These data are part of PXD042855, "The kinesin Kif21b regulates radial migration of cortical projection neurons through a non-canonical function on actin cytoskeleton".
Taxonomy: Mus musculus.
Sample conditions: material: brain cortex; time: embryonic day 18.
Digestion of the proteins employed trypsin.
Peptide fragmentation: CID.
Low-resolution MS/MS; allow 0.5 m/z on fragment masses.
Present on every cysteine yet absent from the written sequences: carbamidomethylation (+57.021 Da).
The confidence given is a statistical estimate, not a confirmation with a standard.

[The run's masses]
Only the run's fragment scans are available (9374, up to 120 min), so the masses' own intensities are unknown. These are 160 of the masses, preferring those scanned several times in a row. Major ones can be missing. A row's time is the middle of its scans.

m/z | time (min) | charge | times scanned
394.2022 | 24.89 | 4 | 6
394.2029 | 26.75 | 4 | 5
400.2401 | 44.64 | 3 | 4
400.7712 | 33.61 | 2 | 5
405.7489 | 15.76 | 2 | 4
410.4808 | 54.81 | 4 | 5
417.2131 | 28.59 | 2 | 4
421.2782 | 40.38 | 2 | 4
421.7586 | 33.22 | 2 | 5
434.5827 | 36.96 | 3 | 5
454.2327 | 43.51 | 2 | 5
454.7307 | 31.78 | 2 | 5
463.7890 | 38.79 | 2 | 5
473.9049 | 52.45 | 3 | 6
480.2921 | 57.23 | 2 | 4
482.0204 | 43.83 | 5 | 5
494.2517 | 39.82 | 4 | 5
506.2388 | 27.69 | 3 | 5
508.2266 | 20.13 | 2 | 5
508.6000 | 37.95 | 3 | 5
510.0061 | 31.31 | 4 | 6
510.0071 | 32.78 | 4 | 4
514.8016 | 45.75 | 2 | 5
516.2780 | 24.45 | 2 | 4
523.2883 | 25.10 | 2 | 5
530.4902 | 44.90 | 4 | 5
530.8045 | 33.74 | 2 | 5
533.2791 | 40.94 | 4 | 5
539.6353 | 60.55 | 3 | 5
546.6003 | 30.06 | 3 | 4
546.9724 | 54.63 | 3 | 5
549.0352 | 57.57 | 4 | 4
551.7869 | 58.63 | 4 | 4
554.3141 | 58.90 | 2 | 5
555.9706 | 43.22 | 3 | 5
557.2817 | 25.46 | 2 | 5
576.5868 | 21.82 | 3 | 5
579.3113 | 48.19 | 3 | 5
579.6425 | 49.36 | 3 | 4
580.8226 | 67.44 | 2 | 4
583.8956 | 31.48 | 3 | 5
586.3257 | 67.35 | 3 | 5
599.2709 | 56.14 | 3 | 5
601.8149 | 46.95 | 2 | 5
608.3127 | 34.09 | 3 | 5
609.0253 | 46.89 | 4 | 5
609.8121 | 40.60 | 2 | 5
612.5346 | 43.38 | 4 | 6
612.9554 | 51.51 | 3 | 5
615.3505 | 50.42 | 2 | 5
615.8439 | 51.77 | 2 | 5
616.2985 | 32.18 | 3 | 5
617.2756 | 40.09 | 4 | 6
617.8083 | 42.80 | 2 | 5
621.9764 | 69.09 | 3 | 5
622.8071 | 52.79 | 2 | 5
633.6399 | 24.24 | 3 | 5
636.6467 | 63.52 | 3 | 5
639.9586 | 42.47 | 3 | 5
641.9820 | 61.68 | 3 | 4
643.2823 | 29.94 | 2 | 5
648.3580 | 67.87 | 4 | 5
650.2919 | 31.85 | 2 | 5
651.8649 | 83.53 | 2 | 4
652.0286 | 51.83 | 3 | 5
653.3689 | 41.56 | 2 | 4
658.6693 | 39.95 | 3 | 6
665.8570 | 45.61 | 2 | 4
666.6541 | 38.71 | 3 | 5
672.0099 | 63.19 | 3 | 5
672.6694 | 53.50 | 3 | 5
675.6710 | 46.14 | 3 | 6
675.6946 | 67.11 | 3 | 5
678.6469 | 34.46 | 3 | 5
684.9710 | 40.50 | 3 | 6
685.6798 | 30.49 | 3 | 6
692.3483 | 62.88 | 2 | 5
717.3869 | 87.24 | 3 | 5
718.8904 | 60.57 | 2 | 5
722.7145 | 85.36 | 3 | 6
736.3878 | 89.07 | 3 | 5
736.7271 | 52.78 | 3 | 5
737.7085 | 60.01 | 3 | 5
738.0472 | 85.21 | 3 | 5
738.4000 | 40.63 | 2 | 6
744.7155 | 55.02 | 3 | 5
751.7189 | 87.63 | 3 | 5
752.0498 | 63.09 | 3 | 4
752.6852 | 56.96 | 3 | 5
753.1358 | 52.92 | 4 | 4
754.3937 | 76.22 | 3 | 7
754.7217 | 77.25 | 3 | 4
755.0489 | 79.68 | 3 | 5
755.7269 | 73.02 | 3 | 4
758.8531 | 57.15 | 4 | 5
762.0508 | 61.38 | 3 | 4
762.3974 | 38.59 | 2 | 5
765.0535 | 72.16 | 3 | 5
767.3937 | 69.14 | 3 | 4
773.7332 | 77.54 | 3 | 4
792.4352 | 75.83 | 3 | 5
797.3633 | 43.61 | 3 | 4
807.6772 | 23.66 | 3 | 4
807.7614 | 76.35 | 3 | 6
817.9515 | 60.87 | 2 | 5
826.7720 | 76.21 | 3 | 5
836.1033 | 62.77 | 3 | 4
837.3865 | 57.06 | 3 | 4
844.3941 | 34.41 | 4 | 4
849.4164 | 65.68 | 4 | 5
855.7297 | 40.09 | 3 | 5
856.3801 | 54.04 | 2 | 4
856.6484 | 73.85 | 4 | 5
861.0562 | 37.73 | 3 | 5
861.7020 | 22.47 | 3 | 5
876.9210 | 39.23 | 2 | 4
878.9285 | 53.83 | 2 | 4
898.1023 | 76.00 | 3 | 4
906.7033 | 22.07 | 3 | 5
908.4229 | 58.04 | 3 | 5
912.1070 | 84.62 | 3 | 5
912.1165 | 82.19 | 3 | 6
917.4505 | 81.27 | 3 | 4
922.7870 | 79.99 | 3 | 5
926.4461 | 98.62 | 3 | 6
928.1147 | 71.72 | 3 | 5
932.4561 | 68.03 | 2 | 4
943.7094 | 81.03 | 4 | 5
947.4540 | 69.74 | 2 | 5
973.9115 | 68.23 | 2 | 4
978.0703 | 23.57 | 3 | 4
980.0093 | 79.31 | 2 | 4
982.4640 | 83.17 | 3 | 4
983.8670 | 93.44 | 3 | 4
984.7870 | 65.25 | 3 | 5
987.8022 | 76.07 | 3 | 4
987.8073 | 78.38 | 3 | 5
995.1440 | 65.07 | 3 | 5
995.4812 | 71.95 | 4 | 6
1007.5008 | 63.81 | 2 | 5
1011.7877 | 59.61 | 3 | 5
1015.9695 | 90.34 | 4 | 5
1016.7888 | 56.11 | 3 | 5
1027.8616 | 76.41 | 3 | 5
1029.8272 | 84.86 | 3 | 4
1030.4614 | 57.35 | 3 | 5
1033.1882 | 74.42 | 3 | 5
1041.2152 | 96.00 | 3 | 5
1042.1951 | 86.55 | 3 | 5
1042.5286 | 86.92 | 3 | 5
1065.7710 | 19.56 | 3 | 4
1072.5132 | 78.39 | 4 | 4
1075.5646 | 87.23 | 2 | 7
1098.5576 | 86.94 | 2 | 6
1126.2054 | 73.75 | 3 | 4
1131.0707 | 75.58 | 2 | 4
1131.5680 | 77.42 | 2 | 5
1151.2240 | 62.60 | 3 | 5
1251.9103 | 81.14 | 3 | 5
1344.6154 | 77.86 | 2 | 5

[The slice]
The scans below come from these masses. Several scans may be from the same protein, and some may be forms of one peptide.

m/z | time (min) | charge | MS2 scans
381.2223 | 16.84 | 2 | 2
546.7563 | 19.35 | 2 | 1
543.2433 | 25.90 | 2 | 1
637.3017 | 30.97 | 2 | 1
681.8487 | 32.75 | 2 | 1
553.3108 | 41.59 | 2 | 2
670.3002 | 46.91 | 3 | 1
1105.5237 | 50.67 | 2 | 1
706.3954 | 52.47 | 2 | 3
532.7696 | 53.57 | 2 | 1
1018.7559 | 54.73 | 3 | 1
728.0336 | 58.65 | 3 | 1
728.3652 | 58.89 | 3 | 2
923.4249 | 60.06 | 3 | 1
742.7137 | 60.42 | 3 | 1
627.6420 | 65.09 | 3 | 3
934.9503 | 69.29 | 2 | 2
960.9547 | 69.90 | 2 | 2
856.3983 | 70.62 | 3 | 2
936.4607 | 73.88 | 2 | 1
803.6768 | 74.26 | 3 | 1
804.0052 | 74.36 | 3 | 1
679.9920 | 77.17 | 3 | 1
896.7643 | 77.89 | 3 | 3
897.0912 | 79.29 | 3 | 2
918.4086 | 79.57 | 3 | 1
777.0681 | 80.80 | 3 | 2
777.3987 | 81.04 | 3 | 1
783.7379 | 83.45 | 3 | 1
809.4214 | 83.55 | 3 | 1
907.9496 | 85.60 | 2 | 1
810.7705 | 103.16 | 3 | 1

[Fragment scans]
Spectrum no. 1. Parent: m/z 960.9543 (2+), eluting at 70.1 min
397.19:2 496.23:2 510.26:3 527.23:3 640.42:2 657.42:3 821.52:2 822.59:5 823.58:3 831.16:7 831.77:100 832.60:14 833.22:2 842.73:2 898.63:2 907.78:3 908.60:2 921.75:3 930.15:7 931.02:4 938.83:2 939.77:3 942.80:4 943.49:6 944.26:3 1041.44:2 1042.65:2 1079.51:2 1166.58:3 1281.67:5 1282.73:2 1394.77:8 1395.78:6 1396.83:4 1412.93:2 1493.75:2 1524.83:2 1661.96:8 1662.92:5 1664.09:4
Matched peaks:
m/z 397.19: y3
m/z 510.26: y4
m/z 657.42: y5
m/z 907.78: y7
m/z 1079.51: y9
m/z 1166.58: y10
m/z 1281.67: y11
m/z 1394.77: y12
m/z 1661.96: y15
m/z 831.77: y15++
m/z 527.23: b5
m/z 842.73: b8
m/z 1524.83: b14
m/z 822.59: y15-H2O++
m/z 908.60: y7 isotope
m/z 1282.73: y11 isotope
m/z 1395.78: y12 isotope
m/z 1662.92: y15 isotope
Assignment: [Carbamyl]-DTAPVLDSDGSYFIYSK
Assignment confidence: 85%
Source protein: Immunoglobulin heavy constant gamma 2B (Ighg2b, P01867)

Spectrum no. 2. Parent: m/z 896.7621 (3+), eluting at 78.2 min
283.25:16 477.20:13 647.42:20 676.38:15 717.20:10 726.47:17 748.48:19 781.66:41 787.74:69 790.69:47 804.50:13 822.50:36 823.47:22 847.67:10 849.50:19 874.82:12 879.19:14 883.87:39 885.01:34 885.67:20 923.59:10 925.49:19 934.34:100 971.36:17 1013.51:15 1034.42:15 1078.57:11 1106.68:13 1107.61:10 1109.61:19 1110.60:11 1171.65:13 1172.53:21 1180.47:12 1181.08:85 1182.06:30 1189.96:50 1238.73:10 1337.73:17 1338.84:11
Matched peaks:
m/z 477.20: y4
m/z 647.42: y6
m/z 748.48: y7
m/z 849.50: y8
m/z 1078.57: y10
m/z 676.38: y13++
m/z 790.69: y15++
m/z 883.87: y16++
m/z 934.34: y17++
m/z 1034.42: y19++
m/z 1189.96: y22++
m/z 822.50: b7
m/z 923.59: b8
m/z 1109.61: b9
m/z 1238.73: b10
m/z 1337.73: b11
m/z 971.36: b17++
m/z 1106.68: b20++
m/z 781.66: y15-H2O++
m/z 804.50: b7-H2O
m/z 847.67: b15-H2O++
m/z 283.25: a2
m/z 823.47: b7 isotope
m/z 1110.60: b9 isotope
m/z 1338.84: b11 isotope
Assignment: YFPDVTVTWEVDGTTQTTGIENSK
Assignment confidence: 99%

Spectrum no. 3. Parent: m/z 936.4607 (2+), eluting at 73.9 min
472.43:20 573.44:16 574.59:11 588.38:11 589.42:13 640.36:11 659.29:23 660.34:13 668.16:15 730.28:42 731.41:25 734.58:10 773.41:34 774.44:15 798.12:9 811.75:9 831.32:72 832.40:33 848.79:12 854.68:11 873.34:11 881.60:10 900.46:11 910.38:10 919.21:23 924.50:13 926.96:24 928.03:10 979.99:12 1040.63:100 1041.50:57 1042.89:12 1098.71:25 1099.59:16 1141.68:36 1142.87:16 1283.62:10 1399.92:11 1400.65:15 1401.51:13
Matched peaks:
m/z 472.43: y4
m/z 573.44: y5
m/z 773.41: y7
m/z 1040.63: y10
m/z 1141.68: y11
m/z 1283.62: y13
m/z 589.42: b4
m/z 660.34: b5
m/z 731.41: b6
m/z 1099.59: b10
m/z 1400.65: b13
m/z 774.44: y7 isotope
m/z 1041.50: y10 isotope
m/z 1142.87: y11 isotope
m/z 1401.51: b13 isotope
Assignment: [Carbamyl]-TEWEAATPAVAETPDIK
Assignment confidence: 40%
Source protein: Small ribosomal subunit protein uS7 (Rps5, P97461), if the peptide is right

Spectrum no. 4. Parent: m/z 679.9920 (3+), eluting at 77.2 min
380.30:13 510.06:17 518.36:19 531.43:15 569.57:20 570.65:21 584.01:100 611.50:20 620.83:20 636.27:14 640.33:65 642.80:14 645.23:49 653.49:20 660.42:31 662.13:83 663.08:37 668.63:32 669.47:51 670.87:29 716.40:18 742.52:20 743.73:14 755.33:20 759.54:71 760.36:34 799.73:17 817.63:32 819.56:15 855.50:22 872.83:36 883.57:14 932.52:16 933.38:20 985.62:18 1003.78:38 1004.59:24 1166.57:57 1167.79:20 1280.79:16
Matched peaks:
m/z 518.36: y4
m/z 1166.57: y9
m/z 584.01: y9++
m/z 932.52: b17++
m/z 380.30: y6++ or b8++
m/z 640.33: b12++ or y10++
m/z 742.52: y6-NH3 or b8-NH3
m/z 759.54: y6 or b8
Assignment: AAAEAANCIM[Oxidation]EMLKDEVR
Assignment confidence: 45%
Not ruled out: AAAEAANCIMEM[Oxidation]LKDEVR, 40%
Too few site-determining ions to place the modification firmly.
Source protein: type I protein arginine methyltransferase (Prmt1, A0A171KXD3)

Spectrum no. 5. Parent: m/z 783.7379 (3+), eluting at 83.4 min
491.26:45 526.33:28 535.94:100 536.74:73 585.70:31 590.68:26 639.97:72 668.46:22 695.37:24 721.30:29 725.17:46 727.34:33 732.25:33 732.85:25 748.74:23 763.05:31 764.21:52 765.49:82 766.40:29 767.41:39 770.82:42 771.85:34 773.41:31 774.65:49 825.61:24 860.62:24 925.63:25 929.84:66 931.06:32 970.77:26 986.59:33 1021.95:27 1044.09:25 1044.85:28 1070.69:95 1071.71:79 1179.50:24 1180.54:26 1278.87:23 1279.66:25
Matched peaks:
m/z 491.26: y4
m/z 732.25: y7
m/z 860.62: y9
m/z 1070.69: y11
m/z 535.94: y11++
m/z 585.70: y12++
m/z 763.05: y16++
m/z 1044.09: y22++
m/z 1180.54: b12
m/z 590.68: b12++
m/z 1279.66: b13
m/z 929.84: b20++
m/z 986.59: b21++
m/z 1021.95: b22++
m/z 695.37: b7-NH3
m/z 1071.71: y11 isotope
Assignment: N[Deamidated]FYGGN[Deamidated]GIVGAQVPLGAGIALACK
Assignment confidence: 80%
Not ruled out: NFYGGN[Deamidated]GIVGAQ[Deamidated]VPLGAGIALACK, 10%
Too few site-determining ions to place the modification firmly.
Source protein: Pyruvate dehydrogenase E1 component subunit alpha, somatic form, mitochondrial (Pdha1, P35486)

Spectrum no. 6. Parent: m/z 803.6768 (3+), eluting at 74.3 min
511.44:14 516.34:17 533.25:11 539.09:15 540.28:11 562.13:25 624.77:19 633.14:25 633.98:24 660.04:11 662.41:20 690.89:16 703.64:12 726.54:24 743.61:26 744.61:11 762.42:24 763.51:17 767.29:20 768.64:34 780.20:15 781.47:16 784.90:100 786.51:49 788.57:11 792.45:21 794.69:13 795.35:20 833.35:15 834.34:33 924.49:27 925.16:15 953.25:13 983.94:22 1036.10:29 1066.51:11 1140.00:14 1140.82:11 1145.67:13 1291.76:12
Matched peaks:
m/z 562.13: y6
m/z 633.14: y7
m/z 762.42: y8
m/z 833.35: y9
m/z 924.49: b17++
m/z 953.25: b18++
Assignment: DNLTLWTSDTQGDEAEAGEGGEN
Assignment confidence: 60%
Source protein: 14-3-3 protein zeta/delta (Ywhaz, P63101), if the peptide is right

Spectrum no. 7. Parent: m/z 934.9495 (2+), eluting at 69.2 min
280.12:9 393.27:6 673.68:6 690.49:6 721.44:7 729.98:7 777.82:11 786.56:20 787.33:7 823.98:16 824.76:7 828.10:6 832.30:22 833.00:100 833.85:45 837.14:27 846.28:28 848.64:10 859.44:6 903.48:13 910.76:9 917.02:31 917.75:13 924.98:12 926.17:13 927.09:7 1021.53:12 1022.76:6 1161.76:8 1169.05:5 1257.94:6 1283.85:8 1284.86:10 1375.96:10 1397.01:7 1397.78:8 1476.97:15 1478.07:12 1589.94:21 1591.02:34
Matched peaks:
m/z 280.12: y2
m/z 393.27: y3
m/z 1021.53: y9
m/z 848.64: b8
m/z 1161.76: b11
m/z 1375.96: b13
m/z 1476.97: b14
m/z 1589.94: b15
m/z 846.28: b16++
m/z 690.49: y6-H2O
m/z 837.14: b16-H2O++
m/z 917.75: a9
m/z 926.17: prec-H2O++
m/z 1478.07: b14 isotope
Assignment: ESEGGLFKPTDTLTLTC
Assignment confidence: 80%

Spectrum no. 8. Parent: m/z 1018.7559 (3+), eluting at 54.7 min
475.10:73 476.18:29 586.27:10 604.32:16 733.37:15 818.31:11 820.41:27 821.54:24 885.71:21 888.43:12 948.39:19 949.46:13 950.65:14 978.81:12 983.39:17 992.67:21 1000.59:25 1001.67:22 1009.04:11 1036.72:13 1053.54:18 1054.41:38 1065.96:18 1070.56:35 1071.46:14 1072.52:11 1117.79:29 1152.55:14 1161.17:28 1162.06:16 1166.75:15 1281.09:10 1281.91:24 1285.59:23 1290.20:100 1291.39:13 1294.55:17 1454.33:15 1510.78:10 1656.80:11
Matched peaks:
m/z 604.32: y5
m/z 733.37: y6
m/z 820.41: y7
m/z 948.39: y8
m/z 992.67: y17++
m/z 1065.96: y18++
m/z 1070.56: b10
m/z 1285.59: b12
m/z 1117.79: b20++
m/z 1161.17: b21++
m/z 1290.20: b23++
m/z 1454.33: b26++
m/z 586.27: y5-H2O
m/z 1009.04: b18-H2O++
m/z 1281.09: b23-H2O++
m/z 475.10: y4 or y8++
m/z 1053.54: b19++ or b10-NH3
m/z 949.46: y8 isotope
m/z 1071.46: b10 isotope
Assignment: EGTQASEGYFSQSQEEEFAQSEEPCAK with an M+1 precursor
Assignment confidence: 80%
Source protein: Drebrin (Dbn1, Q9QXS6), if the peptide is right

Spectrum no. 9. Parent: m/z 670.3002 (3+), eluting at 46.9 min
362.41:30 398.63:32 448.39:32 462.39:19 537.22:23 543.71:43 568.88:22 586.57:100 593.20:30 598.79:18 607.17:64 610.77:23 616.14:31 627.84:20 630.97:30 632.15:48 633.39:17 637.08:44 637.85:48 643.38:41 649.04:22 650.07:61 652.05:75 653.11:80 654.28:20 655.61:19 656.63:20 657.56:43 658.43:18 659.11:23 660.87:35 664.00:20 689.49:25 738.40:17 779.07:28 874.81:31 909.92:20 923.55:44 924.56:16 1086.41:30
Matched peaks: -
Assignment: no reliable match

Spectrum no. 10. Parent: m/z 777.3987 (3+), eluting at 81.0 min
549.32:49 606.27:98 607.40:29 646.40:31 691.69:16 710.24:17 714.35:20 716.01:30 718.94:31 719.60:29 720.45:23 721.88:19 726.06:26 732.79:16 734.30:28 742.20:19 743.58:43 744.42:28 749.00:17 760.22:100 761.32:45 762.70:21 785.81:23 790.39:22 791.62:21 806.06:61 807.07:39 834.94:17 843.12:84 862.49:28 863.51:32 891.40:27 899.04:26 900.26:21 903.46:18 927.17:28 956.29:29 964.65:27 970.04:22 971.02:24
Matched peaks:
m/z 549.32: y5
m/z 606.27: y6
m/z 790.39: y8
m/z 903.46: y9
m/z 785.81: y15++
m/z 899.04: y17++
m/z 646.40: b6
m/z 760.22: b7
m/z 806.06: b15++
m/z 862.49: b16++
m/z 970.04: b19++
m/z 607.40: y6 isotope
m/z 761.32: b7 isotope
Assignment: NFSAIINPPQACILAIGASEDK with an M+1 precursor
Assignment confidence: 35%
Not ruled out: NFSAIINPPQ[Deamidated]ACILAIGASEDK, 30%; NFSAIIN[Deamidated]PPQACILAIGASEDK, 15%
Source protein: Dihydrolipoyllysine-residue acetyltransferase component of pyruvate dehydrogenase complex, mitochondrial (Dlat, Q8BMF4)

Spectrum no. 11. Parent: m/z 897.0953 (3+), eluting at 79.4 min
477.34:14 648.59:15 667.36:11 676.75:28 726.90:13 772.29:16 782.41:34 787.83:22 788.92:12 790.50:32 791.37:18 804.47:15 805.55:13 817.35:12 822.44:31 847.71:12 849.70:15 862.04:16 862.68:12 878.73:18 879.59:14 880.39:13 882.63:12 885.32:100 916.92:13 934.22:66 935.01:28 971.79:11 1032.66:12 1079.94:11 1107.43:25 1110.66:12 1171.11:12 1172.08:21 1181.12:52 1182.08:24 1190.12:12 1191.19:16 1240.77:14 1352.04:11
Matched peaks:
m/z 477.34: y4
m/z 849.70: y8
m/z 676.75: y13++
m/z 790.50: y15++
m/z 934.22: y17++
m/z 822.44: b7
m/z 726.90: b12++
m/z 1171.11: b21++
m/z 804.47: b7-H2O
m/z 847.71: b15-H2O++
Assignment: YFPDVTVTWEVDGTTQTTGIENSK with an M+1 precursor
Assignment confidence: 30%
Not ruled out: YFPDVTVTWEVDGTTQ[Deamidated]TTGIENSK, 20%
A deamidated peptide is hard to tell from a heavier isotope of the unmodified one.

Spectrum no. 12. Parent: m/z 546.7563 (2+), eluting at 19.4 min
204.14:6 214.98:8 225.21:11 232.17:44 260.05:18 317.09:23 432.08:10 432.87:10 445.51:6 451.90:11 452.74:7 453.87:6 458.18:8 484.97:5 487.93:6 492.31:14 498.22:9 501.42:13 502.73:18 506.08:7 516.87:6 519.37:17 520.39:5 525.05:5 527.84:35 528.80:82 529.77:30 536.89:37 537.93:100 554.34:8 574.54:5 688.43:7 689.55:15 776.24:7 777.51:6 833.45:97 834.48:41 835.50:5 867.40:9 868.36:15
Matched peaks:
m/z 204.14: y2
m/z 689.55: y6
m/z 833.45: y8
m/z 260.05: b2
m/z 519.37: b5
m/z 232.17: a2
m/z 317.09: b3 or y3
m/z 537.93: prec-H2O++
m/z 520.39: b5 isotope
m/z 834.48: y8 isotope
Assignment: CVGSDEQLGK
Assignment confidence: 99%
Source protein: eIF-2-alpha kinase GCN2 (Eif2ak4, Q9QZ05)

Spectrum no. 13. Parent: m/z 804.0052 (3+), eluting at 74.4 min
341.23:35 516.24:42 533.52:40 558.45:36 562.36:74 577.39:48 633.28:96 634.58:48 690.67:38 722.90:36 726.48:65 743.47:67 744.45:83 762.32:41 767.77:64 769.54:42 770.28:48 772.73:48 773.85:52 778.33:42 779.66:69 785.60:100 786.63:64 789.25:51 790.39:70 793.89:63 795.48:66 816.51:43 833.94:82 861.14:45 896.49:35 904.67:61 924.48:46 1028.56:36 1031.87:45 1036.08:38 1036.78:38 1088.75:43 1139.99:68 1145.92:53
Matched peaks:
m/z 562.36: y6
m/z 633.28: y7
m/z 762.32: y8
m/z 743.47: b6
m/z 789.25: b14++
m/z 924.48: b17++
Assignment: DNLTLWTSDTQGDEAEAGEGGEN with an M+1 precursor
Assignment confidence: 55%
Source protein: 14-3-3 protein zeta/delta (Ywhaz, P63101), if the peptide is right

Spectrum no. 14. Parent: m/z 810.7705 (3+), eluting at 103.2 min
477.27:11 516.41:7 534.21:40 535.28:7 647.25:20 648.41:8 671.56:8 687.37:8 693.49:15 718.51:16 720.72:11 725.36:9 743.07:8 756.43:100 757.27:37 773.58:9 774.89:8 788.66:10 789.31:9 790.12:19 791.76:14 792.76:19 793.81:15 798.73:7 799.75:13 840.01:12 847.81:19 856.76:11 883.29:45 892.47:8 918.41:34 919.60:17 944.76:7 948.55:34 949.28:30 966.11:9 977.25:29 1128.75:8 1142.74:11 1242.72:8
Matched peaks:
m/z 477.27: y4
m/z 534.21: y5
m/z 647.25: y6
m/z 718.51: y7
m/z 918.41: y9
m/z 687.37: y14++
m/z 799.75: y16++
m/z 1128.75: b11
m/z 756.43: b15++
m/z 856.76: b17++
m/z 892.47: b18++
m/z 948.55: b19++
m/z 977.25: b20++
m/z 883.29: b18-H2O++
m/z 535.28: y5 isotope
m/z 648.41: y6 isotope
m/z 919.60: y9 isotope
Assignment: EGISINCGLLALGNVISALGDQSK with an M+1 precursor
Assignment confidence: 90%
Source protein: Kinesin-like protein KIF21B (Kif21b, Q9QXL1)

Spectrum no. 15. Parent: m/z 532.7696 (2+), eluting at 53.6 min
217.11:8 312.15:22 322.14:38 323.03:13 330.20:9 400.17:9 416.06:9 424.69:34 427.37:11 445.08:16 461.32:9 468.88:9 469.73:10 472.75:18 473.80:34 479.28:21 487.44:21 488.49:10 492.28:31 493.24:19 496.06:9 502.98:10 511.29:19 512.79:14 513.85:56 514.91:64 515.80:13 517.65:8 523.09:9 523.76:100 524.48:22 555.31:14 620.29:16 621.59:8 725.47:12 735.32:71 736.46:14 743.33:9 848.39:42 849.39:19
Matched peaks:
m/z 322.14: y2
m/z 492.28: y4
m/z 620.29: y5
m/z 735.32: y6
m/z 848.39: y7
m/z 424.69: y7++
m/z 217.11: b2
m/z 330.20: b3
m/z 445.08: b4
m/z 743.33: b7
m/z 312.15: b3-H2O
m/z 523.76: prec-H2O++
m/z 736.46: y6 isotope
m/z 849.39: y7 isotope
Assignment: DTIDQGLFR
Assignment confidence: 99%
Source protein: eIF-2-alpha kinase GCN2 (Eif2ak4, Q9QZ05)

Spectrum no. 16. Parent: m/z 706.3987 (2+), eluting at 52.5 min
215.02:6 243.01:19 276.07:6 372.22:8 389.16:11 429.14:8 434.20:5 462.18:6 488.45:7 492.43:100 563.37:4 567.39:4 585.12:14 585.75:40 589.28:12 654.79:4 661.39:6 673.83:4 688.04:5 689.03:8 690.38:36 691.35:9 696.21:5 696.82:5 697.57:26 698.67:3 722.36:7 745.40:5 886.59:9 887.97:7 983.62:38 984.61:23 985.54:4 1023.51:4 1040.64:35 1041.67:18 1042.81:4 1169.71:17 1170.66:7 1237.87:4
Matched peaks:
m/z 276.07: y2
m/z 389.16: y3
m/z 488.45: y4
m/z 589.28: y5
m/z 690.38: y6
m/z 886.59: y8
m/z 983.62: y9
m/z 492.43: y9++
m/z 1040.64: y10
m/z 1169.71: y11
m/z 585.75: y11++
m/z 243.01: b2
m/z 429.14: b4
m/z 722.36: b7
m/z 1237.87: b12
m/z 215.02: a2
m/z 697.57: prec-H2O++
m/z 691.35: y6 isotope
m/z 984.61: y9 isotope
m/z 1041.67: y10 isotope
m/z 1170.66: y11 isotope
Assignment: LEEGPPVTTVLTR
Assignment confidence: 99%
Source protein: Pyruvate dehydrogenase E1 component subunit alpha, somatic form, mitochondrial (Pdha1, P35486)

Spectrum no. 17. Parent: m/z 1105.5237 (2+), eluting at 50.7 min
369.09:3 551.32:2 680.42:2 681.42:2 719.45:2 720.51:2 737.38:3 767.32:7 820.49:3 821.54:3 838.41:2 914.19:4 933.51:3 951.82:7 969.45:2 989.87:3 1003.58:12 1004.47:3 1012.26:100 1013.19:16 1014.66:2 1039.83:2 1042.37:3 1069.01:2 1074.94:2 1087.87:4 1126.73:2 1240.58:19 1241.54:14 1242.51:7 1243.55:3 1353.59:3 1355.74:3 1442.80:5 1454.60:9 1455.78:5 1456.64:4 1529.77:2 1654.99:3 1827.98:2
Matched peaks:
m/z 969.45: b10
m/z 1442.80: b14
m/z 551.32: y5-H2O
m/z 680.42: y6-NH3
m/z 821.54: y8-H2O
m/z 1003.58: y19-H2O++
m/z 737.38: b8-H2O
m/z 838.41: b9-H2O
m/z 1353.59: b13-H2O
Assignment: SVPVGDTVTINCQAAQSVYSN
Assignment confidence: 90%

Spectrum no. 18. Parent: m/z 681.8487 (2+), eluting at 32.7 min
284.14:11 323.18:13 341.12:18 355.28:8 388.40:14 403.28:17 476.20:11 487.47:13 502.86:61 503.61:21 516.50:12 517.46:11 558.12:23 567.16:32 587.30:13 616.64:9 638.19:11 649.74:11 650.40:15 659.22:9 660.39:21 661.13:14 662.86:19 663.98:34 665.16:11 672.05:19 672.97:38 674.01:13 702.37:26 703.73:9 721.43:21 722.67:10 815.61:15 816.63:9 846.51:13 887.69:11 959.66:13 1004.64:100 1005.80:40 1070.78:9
Matched peaks:
m/z 388.40: y3
m/z 487.47: y4
m/z 650.40: y5
m/z 721.43: y6
m/z 1004.64: y9
m/z 502.86: y9++
m/z 567.16: y10++
m/z 341.12: b3-H2O
m/z 672.97: prec-H2O++
m/z 1005.80: y9 isotope
Assignment: ETQPGEAYVIQK
Assignment confidence: 95%
Source protein: Microtubule-associated protein 1B (Map1b, P14873)

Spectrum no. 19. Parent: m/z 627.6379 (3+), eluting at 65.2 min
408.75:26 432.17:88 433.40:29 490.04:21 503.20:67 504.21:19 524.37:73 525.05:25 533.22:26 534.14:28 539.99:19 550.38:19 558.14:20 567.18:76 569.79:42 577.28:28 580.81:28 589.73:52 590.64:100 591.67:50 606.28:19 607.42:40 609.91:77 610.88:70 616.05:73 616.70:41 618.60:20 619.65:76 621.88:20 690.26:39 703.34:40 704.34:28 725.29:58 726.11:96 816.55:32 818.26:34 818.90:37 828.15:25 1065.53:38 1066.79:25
Matched peaks: -
Assignment: unassigned

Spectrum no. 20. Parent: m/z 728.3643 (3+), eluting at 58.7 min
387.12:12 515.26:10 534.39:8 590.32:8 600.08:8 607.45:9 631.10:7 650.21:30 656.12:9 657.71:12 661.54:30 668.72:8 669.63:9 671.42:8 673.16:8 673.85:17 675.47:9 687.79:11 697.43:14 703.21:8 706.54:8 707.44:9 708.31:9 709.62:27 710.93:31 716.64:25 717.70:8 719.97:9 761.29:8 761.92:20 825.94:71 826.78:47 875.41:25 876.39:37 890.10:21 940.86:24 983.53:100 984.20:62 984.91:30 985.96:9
Matched peaks:
m/z 387.12: y3
m/z 534.39: y9++
m/z 697.43: y13++
m/z 761.92: y14++
m/z 876.39: y16++
m/z 940.86: y17++
m/z 984.20: y18++
m/z 890.10: b17-H2O++
m/z 661.54: y12++ or b6
Assignment: SESEVEEAAAIIAQRPDN[Deamidated]PR
Assignment confidence: 55%
Not ruled out: SESEVEEAAAIIAQ[Deamidated]RPDNPR, 20%; SESEVEEAAAIIAQRPDNPR with an M+1 precursor, 10%
Source protein: Drebrin (Dbn1, Q9QXS6), if the peptide is right

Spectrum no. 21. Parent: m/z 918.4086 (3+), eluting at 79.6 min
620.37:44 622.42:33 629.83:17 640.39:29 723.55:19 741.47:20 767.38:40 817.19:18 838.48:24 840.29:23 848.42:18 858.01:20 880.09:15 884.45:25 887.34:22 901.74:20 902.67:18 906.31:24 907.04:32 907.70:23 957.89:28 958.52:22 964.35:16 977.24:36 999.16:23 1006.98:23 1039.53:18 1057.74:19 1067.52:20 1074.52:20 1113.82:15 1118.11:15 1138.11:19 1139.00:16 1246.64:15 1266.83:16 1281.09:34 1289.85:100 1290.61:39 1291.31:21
Matched peaks: -
Assignment: not identified

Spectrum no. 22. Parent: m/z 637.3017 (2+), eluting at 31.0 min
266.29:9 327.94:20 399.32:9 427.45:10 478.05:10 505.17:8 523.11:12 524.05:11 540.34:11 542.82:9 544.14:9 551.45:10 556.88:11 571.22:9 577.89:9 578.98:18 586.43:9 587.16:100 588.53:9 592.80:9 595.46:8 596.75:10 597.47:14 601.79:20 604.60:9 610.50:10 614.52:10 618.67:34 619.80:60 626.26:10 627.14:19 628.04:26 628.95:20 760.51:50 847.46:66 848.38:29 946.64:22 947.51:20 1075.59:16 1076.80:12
Matched peaks:
m/z 540.34: y4
m/z 760.51: y6
m/z 847.46: y7
m/z 946.64: y8
m/z 1075.59: y9
m/z 587.16: y10++
m/z 427.45: b4
m/z 571.22: b6
m/z 399.32: a4
m/z 848.38: y7 isotope
Assignment: TPEVSGYTYEK
Assignment confidence: 99%
Source protein: Microtubule-associated protein 1B (Map1b, P14873)

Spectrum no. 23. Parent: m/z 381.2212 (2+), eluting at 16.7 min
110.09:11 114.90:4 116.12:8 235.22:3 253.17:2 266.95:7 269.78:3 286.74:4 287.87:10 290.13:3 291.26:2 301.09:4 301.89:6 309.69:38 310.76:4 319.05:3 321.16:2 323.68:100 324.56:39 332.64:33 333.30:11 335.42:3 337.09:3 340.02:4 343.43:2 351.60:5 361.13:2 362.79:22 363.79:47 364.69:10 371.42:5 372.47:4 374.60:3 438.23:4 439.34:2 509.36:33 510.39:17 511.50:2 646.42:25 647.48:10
Matched peaks:
m/z 116.12: y1
m/z 438.23: b4
m/z 509.36: b5
m/z 646.42: b6
m/z 323.68: b6++
m/z 235.22: y2-H2O
m/z 110.09: immonium H
m/z 647.48: b6 isotope
Assignment: RLPAAHP
Assignment confidence: 90%
Source protein: Kinesin family member 21B (Kif21b, F8VQE2)

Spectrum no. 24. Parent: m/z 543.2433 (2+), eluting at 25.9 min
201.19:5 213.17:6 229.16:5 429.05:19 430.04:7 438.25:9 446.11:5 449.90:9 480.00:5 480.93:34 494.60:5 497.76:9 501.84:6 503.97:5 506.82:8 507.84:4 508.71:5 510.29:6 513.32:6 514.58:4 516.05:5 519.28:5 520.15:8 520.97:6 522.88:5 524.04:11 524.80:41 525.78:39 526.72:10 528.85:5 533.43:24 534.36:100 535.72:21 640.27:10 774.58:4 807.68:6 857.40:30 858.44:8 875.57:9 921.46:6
Matched peaks:
m/z 640.27: y5
m/z 857.40: y7
m/z 446.11: b4
m/z 921.46: b8-H2O
m/z 201.19: a2
m/z 429.05: y7++ or b4-NH3
m/z 534.36: prec-H2O++
m/z 858.44: y7 isotope
Assignment: LDGCCYAVK
Assignment confidence: 90%
Source protein: eIF-2-alpha kinase GCN2 (Eif2ak4, Q9QZ05)

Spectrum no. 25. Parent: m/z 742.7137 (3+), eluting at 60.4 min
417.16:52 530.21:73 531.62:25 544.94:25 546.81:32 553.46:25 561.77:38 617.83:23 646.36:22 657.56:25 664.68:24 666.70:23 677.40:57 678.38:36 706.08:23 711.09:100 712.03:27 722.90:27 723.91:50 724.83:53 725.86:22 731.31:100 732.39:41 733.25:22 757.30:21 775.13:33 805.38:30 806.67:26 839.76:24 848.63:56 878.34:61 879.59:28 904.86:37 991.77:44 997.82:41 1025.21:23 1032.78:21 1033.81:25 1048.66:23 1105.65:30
Matched peaks:
m/z 1105.65: y10
m/z 553.46: y10++
m/z 711.09: y13++
m/z 775.13: y14++
m/z 806.67: b7
m/z 617.83: y11++ or b11++
m/z 839.76: y15++ or b15++
Assignment: SLQYGEQVSEILSRSSVWSA
Assignment confidence: 35%
Not ruled out: KLM[Oxidation]LDTWNESIFSNIKNR with an M+1 precursor, 30%
The evidence is split between these peptides.
Source protein: DnaJ heat shock protein family (Hsp40) member C13 (Dnajc13, D4AFX7), if the peptide is right

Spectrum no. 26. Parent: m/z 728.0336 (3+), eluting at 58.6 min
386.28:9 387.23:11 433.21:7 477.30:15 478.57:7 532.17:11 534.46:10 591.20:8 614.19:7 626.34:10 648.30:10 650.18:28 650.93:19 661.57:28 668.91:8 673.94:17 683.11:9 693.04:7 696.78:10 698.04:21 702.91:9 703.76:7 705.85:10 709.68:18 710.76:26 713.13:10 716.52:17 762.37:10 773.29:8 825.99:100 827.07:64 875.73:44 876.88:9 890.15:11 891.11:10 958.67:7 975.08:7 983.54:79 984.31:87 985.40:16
Matched peaks:
m/z 386.28: y3
m/z 477.30: y8++
m/z 626.34: y11++
m/z 661.57: y12++
m/z 696.78: y13++
m/z 825.99: y15++
m/z 875.73: y16++
m/z 983.54: y18++
m/z 433.21: b4
m/z 532.17: b5
m/z 650.93: b13++
m/z 705.85: b14-H2O++
m/z 890.15: b17-H2O++
Assignment: SESEVEEAAAIIAQRPDNPR
Assignment confidence: 90%
Source protein: Drebrin (Dbn1, Q9QXS6)

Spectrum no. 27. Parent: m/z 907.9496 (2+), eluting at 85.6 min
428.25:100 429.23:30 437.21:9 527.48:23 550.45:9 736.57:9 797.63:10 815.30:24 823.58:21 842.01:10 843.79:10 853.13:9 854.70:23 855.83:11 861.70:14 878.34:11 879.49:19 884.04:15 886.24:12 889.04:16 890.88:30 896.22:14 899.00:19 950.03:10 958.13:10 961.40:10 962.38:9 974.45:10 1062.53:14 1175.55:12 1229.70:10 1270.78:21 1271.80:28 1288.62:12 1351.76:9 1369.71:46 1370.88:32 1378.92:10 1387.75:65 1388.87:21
Matched peaks:
m/z 428.25: y4
m/z 527.48: y5
m/z 854.70: y8
m/z 1378.92: y12
m/z 879.49: y15++
m/z 437.21: b4
m/z 961.40: b8
m/z 1062.53: b9
m/z 1175.55: b10
m/z 1288.62: b11
m/z 1387.75: b12
m/z 736.57: y7-NH3
m/z 1369.71: b12-H2O
m/z 899.00: prec-H2O++
m/z 429.23: y4 isotope
m/z 855.83: y8 isotope
m/z 1370.88: b12-H2O isotope
m/z 1388.87: b12 isotope
Assignment: GTDYDM[Oxidation]DFTLLVPALK
Assignment confidence: 90%
Source protein: Nucleotidyltransferase MB21D2 (Mb21d2, Q8C525)

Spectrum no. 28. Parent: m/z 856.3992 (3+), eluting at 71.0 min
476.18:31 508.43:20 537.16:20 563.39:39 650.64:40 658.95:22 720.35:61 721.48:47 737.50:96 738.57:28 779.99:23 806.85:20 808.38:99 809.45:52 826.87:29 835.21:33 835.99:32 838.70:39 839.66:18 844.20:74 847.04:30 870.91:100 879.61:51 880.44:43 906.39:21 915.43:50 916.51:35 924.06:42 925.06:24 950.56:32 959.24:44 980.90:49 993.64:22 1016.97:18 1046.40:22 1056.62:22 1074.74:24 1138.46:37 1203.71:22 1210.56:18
Matched peaks:
m/z 476.18: y4
m/z 563.39: y5
m/z 650.64: y6
m/z 737.50: y7
m/z 808.38: y8
m/z 879.61: y9
m/z 924.06: y17++
m/z 980.90: y18++
m/z 720.35: b6
m/z 915.43: b16++
m/z 959.24: b17++
m/z 1046.40: b19++
m/z 1210.56: b22++
m/z 1056.62: y20-H2O++
m/z 870.91: b15-H2O++
m/z 906.39: b16-H2O++
m/z 993.64: b18-H2O++
m/z 508.43: a4
m/z 738.57: y7 isotope
m/z 809.45: y8 isotope
Assignment: LCYVALDFEQEM[Oxidation]ATAASSSSLEK with an M+1 precursor
Assignment confidence: 85%
Source protein: Actin, cytoplasmic 2 (Actg1, P63260) (or a close relative)

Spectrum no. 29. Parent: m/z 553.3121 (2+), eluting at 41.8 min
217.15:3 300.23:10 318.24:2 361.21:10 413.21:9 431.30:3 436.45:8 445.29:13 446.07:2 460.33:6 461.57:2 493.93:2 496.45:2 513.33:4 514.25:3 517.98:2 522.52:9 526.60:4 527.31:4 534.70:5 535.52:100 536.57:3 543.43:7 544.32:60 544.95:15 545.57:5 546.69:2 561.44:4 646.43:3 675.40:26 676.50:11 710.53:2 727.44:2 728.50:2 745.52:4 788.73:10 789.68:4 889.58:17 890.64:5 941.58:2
Matched peaks:
m/z 361.21: y3
m/z 675.40: y6
m/z 788.73: y7
m/z 889.58: y8
m/z 445.29: y8++
m/z 217.15: b2
m/z 318.24: b3
m/z 745.52: b7
m/z 300.23: b3-H2O
m/z 413.21: b4-H2O
m/z 727.44: b7-H2O
m/z 728.50: b7-NH3
m/z 941.58: b9-H2O
m/z 544.32: prec-H2O++
m/z 676.50: y6 isotope
m/z 789.68: y7 isotope
m/z 890.64: y8 isotope
Assignment: TDTLVQSTIK
Assignment confidence: 90%
Source protein: ATP-binding cassette sub-family C member 12 (Abcc12, Q80WJ6)

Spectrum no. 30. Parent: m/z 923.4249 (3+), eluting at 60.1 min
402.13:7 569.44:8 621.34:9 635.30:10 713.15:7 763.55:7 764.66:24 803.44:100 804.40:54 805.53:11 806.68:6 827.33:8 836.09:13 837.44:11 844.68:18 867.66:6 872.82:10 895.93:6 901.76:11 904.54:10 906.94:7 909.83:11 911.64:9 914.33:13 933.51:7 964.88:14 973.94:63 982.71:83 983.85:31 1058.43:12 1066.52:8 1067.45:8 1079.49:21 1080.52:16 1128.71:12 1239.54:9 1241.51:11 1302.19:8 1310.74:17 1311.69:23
Matched peaks:
m/z 635.30: y5
m/z 803.44: y7
m/z 402.13: y7++
m/z 1079.49: y9
m/z 1239.54: y10
m/z 1310.74: y11
m/z 713.15: y12++
m/z 1128.71: b10
m/z 1241.51: b11
m/z 621.34: b11++
m/z 982.71: b17++
m/z 1067.45: b19++
m/z 914.33: y8-H2O
m/z 836.09: b15-H2O++
m/z 973.94: b17-H2O++
m/z 1302.19: b23-H2O++
m/z 1058.43: b19-NH3++ or b19-H2O++
m/z 804.40: y7 isotope
m/z 1080.52: y9 isotope
Assignment: AYHEQLSVAEITN[Deamidated]ACFEPANQM[Oxidation]VK with an M+1 precursor
Assignment confidence: 90%
Source protein: Tubulin alpha-1A chain (Tuba1a, P68369) (or a close relative)

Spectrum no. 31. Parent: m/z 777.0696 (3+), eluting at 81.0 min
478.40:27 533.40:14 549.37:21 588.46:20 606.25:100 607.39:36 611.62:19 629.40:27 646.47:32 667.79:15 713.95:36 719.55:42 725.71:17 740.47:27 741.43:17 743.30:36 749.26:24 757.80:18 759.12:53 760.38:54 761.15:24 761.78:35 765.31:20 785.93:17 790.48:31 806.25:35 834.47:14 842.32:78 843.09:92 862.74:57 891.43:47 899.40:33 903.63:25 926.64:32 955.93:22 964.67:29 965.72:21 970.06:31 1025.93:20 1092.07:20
Matched peaks:
m/z 478.40: y4
m/z 549.37: y5
m/z 606.25: y6
m/z 719.55: y7
m/z 790.48: y8
m/z 903.63: y9
m/z 842.32: y16++
m/z 899.40: y17++
m/z 955.93: y18++
m/z 533.40: b5
m/z 646.47: b6
m/z 760.38: b7
m/z 713.95: b13++
m/z 806.25: b15++
m/z 862.74: b16++
m/z 891.43: b17++
m/z 926.64: b18++
m/z 970.06: b19++
m/z 1092.07: b21++
m/z 629.40: b6-NH3
m/z 761.78: b14-H2O++
m/z 607.39: y6 isotope
Assignment: NFSAIINPPQACILAIGASEDK
Assignment confidence: 99%
Source protein: Dihydrolipoyllysine-residue acetyltransferase component of pyruvate dehydrogenase complex, mitochondrial (Dlat, Q8BMF4)

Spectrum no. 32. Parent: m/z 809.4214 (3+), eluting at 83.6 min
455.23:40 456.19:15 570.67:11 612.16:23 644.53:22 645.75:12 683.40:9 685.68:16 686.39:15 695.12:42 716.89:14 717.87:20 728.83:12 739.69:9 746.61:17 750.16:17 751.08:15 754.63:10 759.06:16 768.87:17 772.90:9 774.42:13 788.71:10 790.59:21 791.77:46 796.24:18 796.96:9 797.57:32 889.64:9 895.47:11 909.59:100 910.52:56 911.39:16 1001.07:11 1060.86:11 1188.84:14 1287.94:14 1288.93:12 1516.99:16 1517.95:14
Matched peaks:
m/z 909.59: y8
m/z 455.23: y8++
m/z 683.40: y12++
m/z 796.96: y14++
m/z 746.61: b7
m/z 1060.86: b10
m/z 1188.84: b11
m/z 1287.94: b12
m/z 644.53: b12++
m/z 695.12: b13++
m/z 1516.99: b14
m/z 759.06: b14++
m/z 750.16: b14-H2O++
m/z 910.52: y8 isotope
m/z 1288.93: b12 isotope
m/z 1517.95: b14 isotope
Assignment: LLDFGSLSNLQVTQPTVGM[Oxidation]NFK with an M+1 precursor
Assignment confidence: 85%
Source protein: Small ribosomal subunit protein eS17 (Rps17, P63276)

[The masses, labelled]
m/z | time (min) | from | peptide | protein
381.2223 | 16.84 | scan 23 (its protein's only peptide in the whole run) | RLPAAHP | Kif21b (rests on one peptide)
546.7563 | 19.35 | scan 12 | CVGSDEQLGK | Eif2ak4
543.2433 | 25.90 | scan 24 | LDGCCYAVK | Eif2ak4
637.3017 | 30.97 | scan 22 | TPEVSGYTYEK | Map1b
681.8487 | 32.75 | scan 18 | ETQPGEAYVIQK | Map1b
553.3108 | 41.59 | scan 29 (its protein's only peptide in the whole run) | TDTLVQSTIK | Abcc12 (rests on one peptide)
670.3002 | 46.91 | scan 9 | unassigned | -
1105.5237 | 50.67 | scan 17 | SVPVGDTVTINCQAAQSVYSN | -
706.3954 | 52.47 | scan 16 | LEEGPPVTTVLTR | Pdha1
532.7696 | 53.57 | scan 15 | DTIDQGLFR | Eif2ak4
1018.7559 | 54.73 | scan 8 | EGTQASEGYFSQSQEEEFAQSEEPCAK with an M+1 precursor (uncertain) | Dbn1, if the peptide is right
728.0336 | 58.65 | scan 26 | SESEVEEAAAIIAQRPDNPR | Dbn1
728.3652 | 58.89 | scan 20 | SESEVEEAAAIIAQRPDN[Deamidated]PR (uncertain) | Dbn1, if the peptide is right
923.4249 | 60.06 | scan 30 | AYHEQLSVAEITN[Deamidated]ACFEPANQM[Oxidation]VK with an M+1 precursor | Tuba1a (or a close relative)
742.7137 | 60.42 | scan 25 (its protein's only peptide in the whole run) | SLQYGEQVSEILSRSSVWSA (only a guess) | Dnajc13, if the peptide is right (rests on one peptide)
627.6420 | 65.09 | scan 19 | unassigned | -
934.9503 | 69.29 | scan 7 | ESEGGLFKPTDTLTLTC (uncertain) | -
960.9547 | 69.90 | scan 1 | [Carbamyl]-DTAPVLDSDGSYFIYSK | Ighg2b
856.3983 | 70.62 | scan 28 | LCYVALDFEQEM[Oxidation]ATAASSSSLEK with an M+1 precursor | Actg1 (or a close relative)
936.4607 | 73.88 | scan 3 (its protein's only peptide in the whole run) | [Carbamyl]-TEWEAATPAVAETPDIK (only a guess) | Rps5, if the peptide is right (rests on one peptide)
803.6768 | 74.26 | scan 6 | DNLTLWTSDTQGDEAEAGEGGEN (uncertain) | Ywhaz, if the peptide is right
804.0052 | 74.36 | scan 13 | DNLTLWTSDTQGDEAEAGEGGEN with an M+1 precursor (uncertain) | Ywhaz, if the peptide is right
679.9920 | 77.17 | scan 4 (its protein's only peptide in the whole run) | AAAEAANCIM[Oxidation]EMLKDEVR (site uncertain) | Prmt1 (rests on one peptide)
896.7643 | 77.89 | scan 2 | YFPDVTVTWEVDGTTQTTGIENSK | -
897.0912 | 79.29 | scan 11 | YFPDVTVTWEVDGTTQTTGIENSK with an M+1 precursor (only a guess) | -
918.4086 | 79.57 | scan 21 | unassigned | -
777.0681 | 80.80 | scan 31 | NFSAIINPPQACILAIGASEDK | Dlat
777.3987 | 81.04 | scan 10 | NFSAIINPPQACILAIGASEDK with an M+1 precursor (modification uncertain) | Dlat
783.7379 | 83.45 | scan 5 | N[Deamidated]FYGGN[Deamidated]GIVGAQVPLGAGIALACK (site uncertain) | Pdha1
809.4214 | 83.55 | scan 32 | LLDFGSLSNLQVTQPTVGM[Oxidation]NFK with an M+1 precursor | Rps17
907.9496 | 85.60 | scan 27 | GTDYDM[Oxidation]DFTLLVPALK | Mb21d2
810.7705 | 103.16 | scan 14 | EGISINCGLLALGNVISALGDQSK with an M+1 precursor | Kif21b

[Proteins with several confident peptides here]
- Scans 5 and 16: 2 peptides of Pyruvate dehydrogenase E1 component subunit alpha, somatic form, mitochondrial (Pdha1, P35486). These scans cover residues 46-58 and 159-182 of its 390 residues.
- Scans 12, 15 and 24: 3 peptides of eIF-2-alpha kinase GCN2 (Eif2ak4, Q9QZ05). These scans cover residues 285-294, 610-618 and 810-818 of its 1648 residues.
- Scans 18 and 22: 2 peptides of Microtubule-associated protein 1B (Map1b, P14873). These scans cover residues 866-877 and 1962-1972 of its 2464 residues.